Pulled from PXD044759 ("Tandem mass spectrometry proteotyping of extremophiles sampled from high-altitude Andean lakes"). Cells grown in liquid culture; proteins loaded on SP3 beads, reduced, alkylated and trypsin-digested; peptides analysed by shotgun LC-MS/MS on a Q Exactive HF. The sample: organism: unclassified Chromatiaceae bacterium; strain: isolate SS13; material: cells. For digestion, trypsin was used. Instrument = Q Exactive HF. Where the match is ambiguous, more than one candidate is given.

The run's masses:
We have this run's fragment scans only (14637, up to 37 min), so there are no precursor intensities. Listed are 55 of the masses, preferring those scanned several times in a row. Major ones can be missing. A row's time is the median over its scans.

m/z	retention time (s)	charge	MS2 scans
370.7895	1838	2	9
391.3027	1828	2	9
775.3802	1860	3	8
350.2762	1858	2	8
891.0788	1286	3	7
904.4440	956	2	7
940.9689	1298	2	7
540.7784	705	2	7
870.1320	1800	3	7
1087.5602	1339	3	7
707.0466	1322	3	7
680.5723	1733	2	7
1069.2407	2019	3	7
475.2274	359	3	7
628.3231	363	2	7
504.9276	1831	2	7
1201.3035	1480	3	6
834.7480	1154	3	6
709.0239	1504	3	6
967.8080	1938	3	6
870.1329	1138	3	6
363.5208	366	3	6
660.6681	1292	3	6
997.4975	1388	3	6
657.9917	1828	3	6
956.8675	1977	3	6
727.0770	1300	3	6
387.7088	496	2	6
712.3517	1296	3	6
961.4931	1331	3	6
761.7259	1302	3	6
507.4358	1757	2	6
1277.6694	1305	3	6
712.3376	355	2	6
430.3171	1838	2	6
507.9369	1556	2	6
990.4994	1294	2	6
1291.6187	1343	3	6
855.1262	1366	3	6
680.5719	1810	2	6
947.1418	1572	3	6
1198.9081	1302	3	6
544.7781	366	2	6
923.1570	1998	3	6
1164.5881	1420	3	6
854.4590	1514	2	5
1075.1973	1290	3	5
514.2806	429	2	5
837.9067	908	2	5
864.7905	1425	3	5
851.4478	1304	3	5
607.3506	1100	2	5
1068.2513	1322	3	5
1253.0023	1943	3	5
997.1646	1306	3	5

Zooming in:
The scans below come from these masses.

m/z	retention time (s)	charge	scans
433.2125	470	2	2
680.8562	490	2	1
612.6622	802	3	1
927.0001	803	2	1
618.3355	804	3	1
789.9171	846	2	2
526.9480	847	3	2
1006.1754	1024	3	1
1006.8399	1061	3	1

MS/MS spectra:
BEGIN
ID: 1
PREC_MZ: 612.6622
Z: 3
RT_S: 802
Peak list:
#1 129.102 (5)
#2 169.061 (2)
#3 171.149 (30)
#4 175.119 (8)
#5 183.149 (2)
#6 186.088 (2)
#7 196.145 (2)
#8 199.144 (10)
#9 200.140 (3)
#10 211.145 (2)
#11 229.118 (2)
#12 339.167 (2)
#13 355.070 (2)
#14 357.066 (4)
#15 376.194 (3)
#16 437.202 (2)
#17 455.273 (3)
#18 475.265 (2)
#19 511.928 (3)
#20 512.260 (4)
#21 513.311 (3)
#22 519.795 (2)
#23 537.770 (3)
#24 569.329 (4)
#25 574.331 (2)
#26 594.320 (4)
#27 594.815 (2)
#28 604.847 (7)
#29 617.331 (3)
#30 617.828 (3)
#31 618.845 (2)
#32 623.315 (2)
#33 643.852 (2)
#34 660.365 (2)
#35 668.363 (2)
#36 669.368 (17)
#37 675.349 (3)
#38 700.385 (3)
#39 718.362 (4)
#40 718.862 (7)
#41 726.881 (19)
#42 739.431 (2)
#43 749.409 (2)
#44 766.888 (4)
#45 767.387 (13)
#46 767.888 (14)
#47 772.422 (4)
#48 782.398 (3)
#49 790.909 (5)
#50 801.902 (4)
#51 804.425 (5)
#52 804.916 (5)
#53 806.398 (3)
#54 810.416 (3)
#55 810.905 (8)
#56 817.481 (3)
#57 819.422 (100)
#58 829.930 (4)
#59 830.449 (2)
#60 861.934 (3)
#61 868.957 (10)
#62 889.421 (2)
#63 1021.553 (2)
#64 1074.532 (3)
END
Possible sequences:
1. (-17.03)-QLDPLVIGKEHYDVAR [0.90]
Peak assignments: 175.12 y1; 594.32 y10²⁺; 700.39 y12²⁺; 1074.53 y9; 537.77 y9²⁺; 437.20 b4; 643.85 y11²⁺; 623.32 y5; 889.42 y7

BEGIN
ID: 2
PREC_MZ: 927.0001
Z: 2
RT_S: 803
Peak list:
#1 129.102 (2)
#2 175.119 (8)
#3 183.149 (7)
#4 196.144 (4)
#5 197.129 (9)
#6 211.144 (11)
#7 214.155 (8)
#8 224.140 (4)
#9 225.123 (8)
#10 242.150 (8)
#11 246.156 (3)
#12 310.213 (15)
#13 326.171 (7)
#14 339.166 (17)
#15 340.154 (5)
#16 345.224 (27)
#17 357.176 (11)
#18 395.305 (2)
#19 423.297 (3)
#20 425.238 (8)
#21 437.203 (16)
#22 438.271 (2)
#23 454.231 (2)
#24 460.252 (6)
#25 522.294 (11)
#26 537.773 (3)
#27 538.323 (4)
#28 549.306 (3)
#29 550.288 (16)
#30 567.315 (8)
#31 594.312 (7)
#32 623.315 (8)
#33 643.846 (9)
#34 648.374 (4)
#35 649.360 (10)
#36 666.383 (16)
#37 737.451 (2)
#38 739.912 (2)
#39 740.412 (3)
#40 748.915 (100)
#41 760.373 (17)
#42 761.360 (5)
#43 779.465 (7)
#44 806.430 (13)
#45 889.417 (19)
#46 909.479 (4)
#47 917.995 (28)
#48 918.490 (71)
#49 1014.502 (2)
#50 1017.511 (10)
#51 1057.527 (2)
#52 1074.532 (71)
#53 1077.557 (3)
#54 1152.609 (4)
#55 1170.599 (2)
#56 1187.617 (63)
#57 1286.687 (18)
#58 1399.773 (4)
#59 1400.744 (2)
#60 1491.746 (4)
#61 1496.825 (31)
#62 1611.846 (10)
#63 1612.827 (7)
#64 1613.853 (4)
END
Relative to scan 1, this peptide measures about 17.02 Da heavier. Recurring here: scan 1's y1, y5, y7, y9, y9²⁺, y10²⁺ and y11²⁺. Moved by the same mass: that scan's b4 to 454.23.
Possible sequences:
1. QLDPLVIGKEHYDVAR [0.99]
Peak assignments: 748.92 y13²⁺; 918.49 parent-NH3²⁺; 1074.53 y9; 1187.62 y10; 1496.83 y13; 918.00 parent-H2O²⁺; 345.22 y3; 889.42 y7; 1286.69 y11; 339.17 b3-H2O; 760.37 y6; 550.29 b5-NH3; 437.20 b4-NH3; 666.38 b6; 310.21 PLV internal; 806.43 y14²⁺; 211.14 PL internal; 357.18 b3; 1017.51 y8; 649.36 b6-NH3; 1611.85 y14; 643.85 y11²⁺; 242.15 b2; 214.16 a2; 623.32 y5; 175.12 y1; 567.32 b5; 225.12 b2-NH3; 425.24 DPLV internal; 594.31 y10²⁺; 183.15 PL-CO internal; 326.17 LDP internal; 779.47 b7; 460.25 y4; 340.15 b3-NH3; 1399.77 y12; 648.37 b6-H2O; 1491.75 b13-NH3; 224.14 b2-H2O; 246.16 y2; 423.30 PLVI internal; 537.77 y9²⁺; 549.31 b5-H2O; 740.41 y13-H2O²⁺ iso1; 1170.60 y10-NH3; 454.23 b4; 739.91 y13-H2O²⁺

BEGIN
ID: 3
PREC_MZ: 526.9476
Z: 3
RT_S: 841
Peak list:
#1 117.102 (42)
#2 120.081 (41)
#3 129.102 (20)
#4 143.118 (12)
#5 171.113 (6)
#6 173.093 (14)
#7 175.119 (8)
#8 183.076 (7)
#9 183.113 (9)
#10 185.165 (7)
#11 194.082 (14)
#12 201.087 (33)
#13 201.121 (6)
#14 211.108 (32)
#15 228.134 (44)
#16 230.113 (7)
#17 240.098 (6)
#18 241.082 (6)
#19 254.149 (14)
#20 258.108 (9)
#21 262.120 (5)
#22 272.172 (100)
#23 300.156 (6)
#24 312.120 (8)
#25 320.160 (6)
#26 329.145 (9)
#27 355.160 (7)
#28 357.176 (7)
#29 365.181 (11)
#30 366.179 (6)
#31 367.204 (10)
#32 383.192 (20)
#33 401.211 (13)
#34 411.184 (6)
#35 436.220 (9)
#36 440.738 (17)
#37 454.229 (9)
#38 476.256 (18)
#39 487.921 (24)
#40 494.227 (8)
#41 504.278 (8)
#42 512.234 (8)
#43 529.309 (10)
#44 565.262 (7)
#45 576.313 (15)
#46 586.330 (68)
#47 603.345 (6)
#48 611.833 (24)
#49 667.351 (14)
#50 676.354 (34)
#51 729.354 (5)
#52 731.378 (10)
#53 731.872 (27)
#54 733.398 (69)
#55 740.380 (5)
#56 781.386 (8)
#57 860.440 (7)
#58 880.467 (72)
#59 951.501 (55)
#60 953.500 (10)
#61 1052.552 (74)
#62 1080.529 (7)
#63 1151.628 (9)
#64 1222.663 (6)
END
Possible sequences:
1. VQEAVTAFFGKEPR [0.99]
Peak assignments: 272.17 y2; 1052.55 y9; 880.47 y7; 733.40 y6; 586.33 y5; 951.50 y8; 228.13 b2; 120.08 immonium F; 676.35 y12²⁺; 201.09 EA internal; 211.11 b2-NH3; 731.87 y13-NH3²⁺; 611.83 y11²⁺; 476.26 y8²⁺; 440.74 y7²⁺; 576.31 y10²⁺; 173.09 TA internal; 667.35 y12-H2O²⁺; 401.21 y3; 143.12 AV-CO internal; 367.20 y6²⁺; 529.31 y4; 731.38 y13-H2O²⁺; 183.11 VT-H2O internal; 1151.63 y10; 329.15 QEA internal; 258.11 QE internal; 175.12 y1; 183.08 EA-H2O internal; 357.18 b3; 230.11 QE-CO internal; 411.18 b4-NH3; 171.11 AV internal; 300.16 EAV internal; 201.12 VT internal; 320.16 TAF internal; 240.10 QE-H2O internal; 366.18 AFF internal; 1222.66 y11; 740.38 y13²⁺

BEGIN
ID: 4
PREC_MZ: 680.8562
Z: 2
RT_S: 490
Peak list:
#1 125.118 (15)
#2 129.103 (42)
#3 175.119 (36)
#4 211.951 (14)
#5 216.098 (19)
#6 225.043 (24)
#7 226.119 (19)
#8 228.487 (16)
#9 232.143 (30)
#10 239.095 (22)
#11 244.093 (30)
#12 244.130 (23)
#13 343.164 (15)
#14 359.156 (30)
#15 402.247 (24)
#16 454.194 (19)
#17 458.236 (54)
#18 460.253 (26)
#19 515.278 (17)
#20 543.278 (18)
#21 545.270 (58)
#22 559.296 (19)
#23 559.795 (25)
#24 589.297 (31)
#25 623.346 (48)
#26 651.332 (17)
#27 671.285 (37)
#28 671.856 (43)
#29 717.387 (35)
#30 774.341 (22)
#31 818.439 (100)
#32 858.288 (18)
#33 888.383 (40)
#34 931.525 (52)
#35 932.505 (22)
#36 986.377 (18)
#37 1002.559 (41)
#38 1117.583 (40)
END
Possible sequences:
1. DKDALTKEGVER [0.99]
Peak assignments: 818.44 y7; 931.53 y8; 623.35 y11²⁺; 671.86 parent-H2O²⁺; 1002.56 y9; 1117.58 y10; 175.12 y1; 717.39 y6; 589.30 y5; 359.16 b3; 460.25 y4; 559.80 y10²⁺ iso1; 244.13 b2; 226.12 b2-H2O; 559.30 y10²⁺; 543.28 b5

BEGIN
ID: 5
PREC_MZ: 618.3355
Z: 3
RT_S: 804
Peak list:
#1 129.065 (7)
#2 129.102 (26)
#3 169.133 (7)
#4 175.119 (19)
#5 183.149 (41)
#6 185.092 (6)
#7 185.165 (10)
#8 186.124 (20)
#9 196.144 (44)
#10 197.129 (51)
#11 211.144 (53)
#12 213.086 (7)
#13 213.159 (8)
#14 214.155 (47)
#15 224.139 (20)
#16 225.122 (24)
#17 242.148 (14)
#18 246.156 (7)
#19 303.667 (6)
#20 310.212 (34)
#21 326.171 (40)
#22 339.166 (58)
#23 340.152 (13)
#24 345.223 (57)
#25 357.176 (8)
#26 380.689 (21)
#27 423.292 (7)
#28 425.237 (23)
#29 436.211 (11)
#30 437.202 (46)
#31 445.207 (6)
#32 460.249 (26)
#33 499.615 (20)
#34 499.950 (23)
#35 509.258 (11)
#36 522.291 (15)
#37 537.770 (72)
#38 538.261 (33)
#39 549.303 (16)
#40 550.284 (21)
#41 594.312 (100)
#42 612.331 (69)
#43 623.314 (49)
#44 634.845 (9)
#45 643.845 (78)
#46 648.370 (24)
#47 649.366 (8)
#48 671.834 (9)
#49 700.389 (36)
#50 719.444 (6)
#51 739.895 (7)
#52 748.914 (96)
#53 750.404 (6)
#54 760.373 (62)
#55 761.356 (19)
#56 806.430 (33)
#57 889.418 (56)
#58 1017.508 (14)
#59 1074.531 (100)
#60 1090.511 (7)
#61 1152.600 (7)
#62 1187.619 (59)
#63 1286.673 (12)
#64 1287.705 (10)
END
Same neutral mass as scan 2, in a different charge state and at about the same time. Shared peaks include scan 2's y9, y9²⁺, y10, y10²⁺, y11, y11²⁺, y13²⁺ and y14²⁺.
Possible sequences:
1. QLDPLVIGKEHYDVAR [0.99]
Peak assignments: 594.31 y10²⁺; 1074.53 y9; 748.91 y13²⁺; 643.85 y11²⁺; 537.77 y9²⁺; 612.33 parent-H2O³⁺; 760.37 y6; 1187.62 y10; 339.17 b3-H2O; 345.22 y3; 889.42 y7; 211.14 PL internal; 623.31 y5; 214.16 a2; 437.20 b4-NH3; 183.15 PL-CO internal; 326.17 LDP internal; 700.39 y12²⁺; 310.21 PLV internal; 806.43 y14²⁺; 460.25 y4; 225.12 b2-NH3; 648.37 b6-H2O; 425.24 DPLV internal; 499.95 y13³⁺ iso1; 550.28 b5-NH3; 380.69 y6²⁺; 186.12 GK internal; 499.62 y13³⁺; 224.14 b2-H2O; 175.12 y1; 549.30 b5-H2O; 1017.51 y8; 242.15 b2; 340.15 b3-NH3; 1286.67 y11; 509.26 y8²⁺; 185.17 LV-CO internal; 634.85 y11-H2O²⁺; 357.18 b3; 213.16 LV internal; 246.16 y2; 213.09 DP internal; 445.21 y7²⁺; 185.09 DP-CO internal

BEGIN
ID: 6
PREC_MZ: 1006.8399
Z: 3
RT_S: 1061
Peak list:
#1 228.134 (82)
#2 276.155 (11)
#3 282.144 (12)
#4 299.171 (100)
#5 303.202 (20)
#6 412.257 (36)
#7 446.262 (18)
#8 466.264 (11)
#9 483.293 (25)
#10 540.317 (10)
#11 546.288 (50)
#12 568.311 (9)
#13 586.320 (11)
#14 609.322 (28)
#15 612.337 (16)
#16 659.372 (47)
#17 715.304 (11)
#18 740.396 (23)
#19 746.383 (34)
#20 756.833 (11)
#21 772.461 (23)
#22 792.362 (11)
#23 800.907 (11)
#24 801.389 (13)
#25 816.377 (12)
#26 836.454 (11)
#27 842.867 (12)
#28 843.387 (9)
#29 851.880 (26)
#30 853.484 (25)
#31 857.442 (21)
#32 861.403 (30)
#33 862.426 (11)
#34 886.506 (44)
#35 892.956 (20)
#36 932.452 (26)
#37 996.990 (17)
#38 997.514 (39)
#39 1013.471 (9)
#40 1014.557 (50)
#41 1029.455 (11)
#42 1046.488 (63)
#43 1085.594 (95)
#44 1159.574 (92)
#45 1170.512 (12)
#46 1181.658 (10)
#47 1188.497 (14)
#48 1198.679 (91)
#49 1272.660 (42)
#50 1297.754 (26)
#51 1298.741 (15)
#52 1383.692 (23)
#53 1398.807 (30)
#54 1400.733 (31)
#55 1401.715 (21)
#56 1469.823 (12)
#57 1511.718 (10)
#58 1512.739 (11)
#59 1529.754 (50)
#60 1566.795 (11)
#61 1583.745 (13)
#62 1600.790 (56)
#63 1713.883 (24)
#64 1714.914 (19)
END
Possible sequences:
1. EVASKAN(+0.98)DEAGDGTTTATVLAQNIINEGVK as its M+1 isotope [0.90]
Peak assignments: 1085.59 y10; 1198.68 y11; 1014.56 y9; 546.29 y5; 659.37 y6; 886.51 y8; 997.51 y9-NH3; 412.26 VLAQ internal; 1398.81 y13; 851.88 b18-H2O²⁺; 1297.75 y12; 772.46 y7; 303.20 y3; 1188.50 b12; 816.38 b8; 1469.82 y14; 1170.51 b12-H2O; 282.14 b3-H2O; 586.32 b6; 836.45 y16²⁺; 715.30 b15-H2O²⁺; 1181.66 y11-NH3; 568.31 b6-H2O

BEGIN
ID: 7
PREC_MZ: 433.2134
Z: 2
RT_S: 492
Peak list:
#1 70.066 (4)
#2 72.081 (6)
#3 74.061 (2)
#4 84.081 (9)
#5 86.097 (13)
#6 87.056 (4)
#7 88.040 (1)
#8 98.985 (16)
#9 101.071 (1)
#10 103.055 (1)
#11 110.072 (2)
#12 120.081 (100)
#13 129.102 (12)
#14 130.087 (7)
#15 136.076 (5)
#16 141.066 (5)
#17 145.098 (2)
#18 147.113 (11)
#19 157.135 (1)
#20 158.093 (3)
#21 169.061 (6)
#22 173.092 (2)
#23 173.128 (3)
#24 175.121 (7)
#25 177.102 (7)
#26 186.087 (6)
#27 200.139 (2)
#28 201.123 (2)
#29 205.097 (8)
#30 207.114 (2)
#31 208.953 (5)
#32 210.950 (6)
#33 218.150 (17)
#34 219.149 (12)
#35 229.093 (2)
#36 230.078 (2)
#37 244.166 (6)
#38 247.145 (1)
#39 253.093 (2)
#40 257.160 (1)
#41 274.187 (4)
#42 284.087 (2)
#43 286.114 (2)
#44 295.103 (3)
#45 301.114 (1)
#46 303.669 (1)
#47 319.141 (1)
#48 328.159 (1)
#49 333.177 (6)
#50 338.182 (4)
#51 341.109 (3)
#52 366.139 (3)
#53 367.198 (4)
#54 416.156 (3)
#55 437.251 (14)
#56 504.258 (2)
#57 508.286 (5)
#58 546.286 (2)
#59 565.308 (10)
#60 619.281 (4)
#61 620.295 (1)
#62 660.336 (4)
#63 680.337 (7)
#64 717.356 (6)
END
Possible sequences:
1. ANDGAYVR [0.99]
Peak assignments: 437.25 y3; 565.31 y5; 175.12 y1; 680.34 y6; 169.06 b2-NH3; 186.09 b2; 72.08 immonium V; 508.29 y4; 136.08 immonium Y; 274.19 y2; 87.06 immonium N; 341.11 b4-NH3; 158.09 a2; 284.09 b3-NH3; 88.04 immonium D; 301.11 b3; 257.16 y2-NH3

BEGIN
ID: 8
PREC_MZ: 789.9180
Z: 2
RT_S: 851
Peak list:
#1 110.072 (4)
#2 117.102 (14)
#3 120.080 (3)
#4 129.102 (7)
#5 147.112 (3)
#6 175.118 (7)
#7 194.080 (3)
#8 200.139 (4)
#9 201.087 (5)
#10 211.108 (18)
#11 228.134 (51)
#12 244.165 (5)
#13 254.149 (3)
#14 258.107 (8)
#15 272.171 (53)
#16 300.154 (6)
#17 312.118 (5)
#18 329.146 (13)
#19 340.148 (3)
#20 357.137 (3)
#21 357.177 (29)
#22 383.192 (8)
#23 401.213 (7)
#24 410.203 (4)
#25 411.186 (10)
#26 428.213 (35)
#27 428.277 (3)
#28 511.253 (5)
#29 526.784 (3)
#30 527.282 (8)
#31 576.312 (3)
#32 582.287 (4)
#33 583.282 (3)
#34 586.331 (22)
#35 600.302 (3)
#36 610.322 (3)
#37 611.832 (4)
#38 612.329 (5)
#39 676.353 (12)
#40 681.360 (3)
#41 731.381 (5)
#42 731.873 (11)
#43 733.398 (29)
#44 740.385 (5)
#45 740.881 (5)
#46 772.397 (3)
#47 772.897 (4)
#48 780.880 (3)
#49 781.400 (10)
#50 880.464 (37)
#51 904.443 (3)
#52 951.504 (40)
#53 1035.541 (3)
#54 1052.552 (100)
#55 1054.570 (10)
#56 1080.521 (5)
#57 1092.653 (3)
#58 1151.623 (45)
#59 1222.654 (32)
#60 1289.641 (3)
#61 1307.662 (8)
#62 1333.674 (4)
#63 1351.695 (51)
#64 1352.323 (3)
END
Same neutral mass as scan 3, in a different charge state and at about the same time. The peaks in common include scan 3's y8, y9, y10, y10²⁺, y11, y11²⁺, y12²⁺ and y13²⁺.
Possible sequences:
1. VQEAVTAFFGKEPR [0.99]
Peak assignments: 1052.55 y9; 272.17 y2; 228.13 b2; 1351.70 y12; 1151.62 y10; 951.50 y8; 880.46 y7; 428.21 b4; 1222.65 y11; 357.18 b3; 733.40 y6; 586.33 y5; 211.11 b2-NH3; 329.15 QEA internal; 676.35 y12²⁺; 731.87 y13-NH3²⁺; 411.19 b4-NH3; 781.40 parent-NH3²⁺; 1307.66 b12; 258.11 QE internal; 527.28 b5; 175.12 y1; 401.21 y3; 300.15 EAV internal; 740.88 y13²⁺ iso1; 731.38 y13-H2O²⁺; 201.09 EA internal; 740.39 y13²⁺; 612.33 y11²⁺ iso1; 1333.67 y12-H2O; 611.83 y11²⁺; 410.20 b4-H2O; 200.14 a2; 526.78 y9²⁺; 1289.64 b12-H2O; 120.08 immonium F; 610.32 b6-H2O; 340.15 b3-NH3; 681.36 b7-H2O; 576.31 y10²⁺

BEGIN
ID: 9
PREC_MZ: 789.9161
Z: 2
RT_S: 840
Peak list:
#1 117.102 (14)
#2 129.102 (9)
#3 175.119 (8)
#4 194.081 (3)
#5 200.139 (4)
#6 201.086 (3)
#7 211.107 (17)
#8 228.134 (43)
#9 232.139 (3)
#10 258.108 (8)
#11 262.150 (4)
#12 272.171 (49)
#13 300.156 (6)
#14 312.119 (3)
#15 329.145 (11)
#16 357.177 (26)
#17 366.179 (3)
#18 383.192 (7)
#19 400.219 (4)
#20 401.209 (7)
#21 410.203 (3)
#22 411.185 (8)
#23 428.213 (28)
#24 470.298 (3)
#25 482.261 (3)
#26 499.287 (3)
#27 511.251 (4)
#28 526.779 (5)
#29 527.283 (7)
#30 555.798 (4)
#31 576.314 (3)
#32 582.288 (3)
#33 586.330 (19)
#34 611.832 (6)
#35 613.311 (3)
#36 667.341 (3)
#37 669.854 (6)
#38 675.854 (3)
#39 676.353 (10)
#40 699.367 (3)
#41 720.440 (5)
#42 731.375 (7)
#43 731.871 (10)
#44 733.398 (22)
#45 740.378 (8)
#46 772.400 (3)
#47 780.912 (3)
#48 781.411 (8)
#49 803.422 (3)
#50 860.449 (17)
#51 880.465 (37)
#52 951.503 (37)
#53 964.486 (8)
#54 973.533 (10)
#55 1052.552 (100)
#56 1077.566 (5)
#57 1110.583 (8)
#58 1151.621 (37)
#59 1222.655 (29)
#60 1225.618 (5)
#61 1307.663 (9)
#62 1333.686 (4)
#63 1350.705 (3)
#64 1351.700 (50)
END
The same neutral mass as scan 3, at another charge and at about the same time. Recurring here: scan 3's y8, y9, y10, y10²⁺, y11, y11²⁺, y12²⁺ and y13²⁺.
Possible sequences:
1. VQEAVTAFFGKEPR [0.99]
Peak assignments: 1052.55 y9; 1351.70 y12; 272.17 y2; 228.13 b2; 951.50 y8; 880.47 y7; 1151.62 y10; 1222.66 y11; 428.21 b4; 357.18 b3; 733.40 y6; 586.33 y5; 211.11 b2-NH3; 329.15 QEA internal; 676.35 y12²⁺; 731.87 y13-NH3²⁺; 1307.66 b12; 740.38 y13²⁺; 258.11 QE internal; 411.19 b4-NH3; 175.12 y1; 527.28 b5; 731.38 y13-H2O²⁺; 611.83 y11²⁺; 300.16 EAV internal; 526.78 y9²⁺; 400.22 a4; 1333.69 y12-H2O; 200.14 a2; 410.20 b4-H2O; 576.31 y10²⁺; 201.09 EA internal; 499.29 a5; 780.91 parent-H2O²⁺; 699.37 b7; 366.18 AFF internal

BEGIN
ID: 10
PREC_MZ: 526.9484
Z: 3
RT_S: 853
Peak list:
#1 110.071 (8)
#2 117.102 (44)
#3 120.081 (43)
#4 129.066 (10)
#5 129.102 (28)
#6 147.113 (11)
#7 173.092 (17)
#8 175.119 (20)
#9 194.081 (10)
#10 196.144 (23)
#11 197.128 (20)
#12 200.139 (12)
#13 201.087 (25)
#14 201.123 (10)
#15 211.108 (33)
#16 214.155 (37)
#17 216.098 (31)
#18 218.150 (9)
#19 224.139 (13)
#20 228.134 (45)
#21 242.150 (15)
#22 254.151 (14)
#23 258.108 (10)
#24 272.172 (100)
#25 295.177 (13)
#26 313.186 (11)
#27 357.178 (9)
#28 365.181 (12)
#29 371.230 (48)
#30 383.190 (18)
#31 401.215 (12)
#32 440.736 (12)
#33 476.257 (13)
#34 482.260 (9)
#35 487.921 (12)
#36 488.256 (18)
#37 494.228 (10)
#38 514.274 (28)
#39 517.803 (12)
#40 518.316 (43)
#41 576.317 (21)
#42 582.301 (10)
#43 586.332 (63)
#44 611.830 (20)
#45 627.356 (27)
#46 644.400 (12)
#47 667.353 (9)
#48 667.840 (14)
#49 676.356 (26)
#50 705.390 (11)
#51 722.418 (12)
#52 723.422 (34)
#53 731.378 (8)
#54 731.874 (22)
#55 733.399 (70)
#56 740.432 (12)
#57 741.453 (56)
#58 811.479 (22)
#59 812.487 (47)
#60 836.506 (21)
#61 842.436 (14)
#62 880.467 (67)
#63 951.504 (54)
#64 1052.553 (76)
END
Same neutral mass as scan 8, at another charge and at about the same time. The peaks in common include scan 8's y5, y6, y7, y8, y9, y10²⁺, y11²⁺ and y12²⁺.
Possible sequences:
1. VQEAVTAFFGKEPR [0.99]
Peak assignments: 272.17 y2; 1052.55 y9; 733.40 y6; 880.47 y7; 586.33 y5; 951.50 y8; 228.13 b2; 120.08 immonium F; 211.11 b2-NH3; 676.36 y12²⁺; 201.09 EA internal; 731.87 y13-NH3²⁺; 576.32 y10²⁺; 611.83 y11²⁺; 175.12 y1; 173.09 TA internal; 667.84 y12-NH3²⁺; 476.26 y8²⁺; 401.22 y3; 200.14 a2; 440.74 y7²⁺; 201.12 VT internal; 258.11 QE internal; 667.35 y12-H2O²⁺; 357.18 b3; 731.38 y13-H2O²⁺

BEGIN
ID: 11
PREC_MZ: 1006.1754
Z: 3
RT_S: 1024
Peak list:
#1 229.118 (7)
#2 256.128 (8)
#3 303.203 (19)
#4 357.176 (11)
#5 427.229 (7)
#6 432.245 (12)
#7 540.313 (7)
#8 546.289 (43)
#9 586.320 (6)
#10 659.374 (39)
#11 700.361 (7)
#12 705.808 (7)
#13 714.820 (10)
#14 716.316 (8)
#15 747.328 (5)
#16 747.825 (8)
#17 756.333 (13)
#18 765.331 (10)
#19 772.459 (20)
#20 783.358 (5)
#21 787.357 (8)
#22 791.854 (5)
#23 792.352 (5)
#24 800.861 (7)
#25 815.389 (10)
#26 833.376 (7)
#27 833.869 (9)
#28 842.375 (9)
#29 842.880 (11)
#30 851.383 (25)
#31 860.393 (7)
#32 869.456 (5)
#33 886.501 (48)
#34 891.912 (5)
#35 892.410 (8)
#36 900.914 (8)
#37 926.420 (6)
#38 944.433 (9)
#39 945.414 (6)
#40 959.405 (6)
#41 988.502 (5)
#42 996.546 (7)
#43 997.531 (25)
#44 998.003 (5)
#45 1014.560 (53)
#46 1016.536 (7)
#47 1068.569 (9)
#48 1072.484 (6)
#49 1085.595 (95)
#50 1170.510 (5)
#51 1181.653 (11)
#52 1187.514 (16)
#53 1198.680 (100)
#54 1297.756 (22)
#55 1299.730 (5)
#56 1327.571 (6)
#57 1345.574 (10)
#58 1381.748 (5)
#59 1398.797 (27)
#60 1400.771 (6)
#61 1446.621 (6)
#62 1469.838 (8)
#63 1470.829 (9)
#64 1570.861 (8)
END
Possible sequences:
1. EVASKANDEAGDGTTTATVLAQNIINEGVK [0.99]
Peak assignments: 1198.68 y11; 1085.60 y10; 1014.56 y9; 886.50 y8; 546.29 y5; 659.37 y6; 1398.80 y13; 997.53 y9-NH3; 851.38 b18-H2O²⁺; 1297.76 y12; 772.46 y7; 303.20 y3; 1187.51 b12; 432.25 y4; 1181.65 y11-NH3; 357.18 INE internal; 815.39 b8; 714.82 b15-H2O²⁺; 765.33 b16-H2O²⁺; 1345.57 b14; 1068.57 y10-NH3; 1470.83 y14 iso1; 944.43 b9; 1469.84 y14; 900.91 b19-H2O²⁺; 1570.86 y15; 996.55 y9-H2O; 427.23 LAQN internal; 700.36 b7; 800.86 b17-H2O²⁺; 860.39 b18²⁺; 229.12 b2; 926.42 b9-H2O; 1072.48 b11; 586.32 b6; 1446.62 b15; 1327.57 b14-H2O

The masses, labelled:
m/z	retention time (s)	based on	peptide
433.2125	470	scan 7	ANDGAYVR
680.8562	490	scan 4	DKDALTKEGVER
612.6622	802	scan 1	(-17.03)-QLDPLVIGKEHYDVAR
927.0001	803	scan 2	QLDPLVIGKEHYDVAR
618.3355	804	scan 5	QLDPLVIGKEHYDVAR
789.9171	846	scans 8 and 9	VQEAVTAFFGKEPR
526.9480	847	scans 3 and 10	VQEAVTAFFGKEPR
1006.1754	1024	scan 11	EVASKANDEAGDGTTTATVLAQNIINEGVK
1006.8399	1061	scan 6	EVASKAN(+0.98)DEAGDGTTTATVLAQNIINEGVK as its M+1 isotope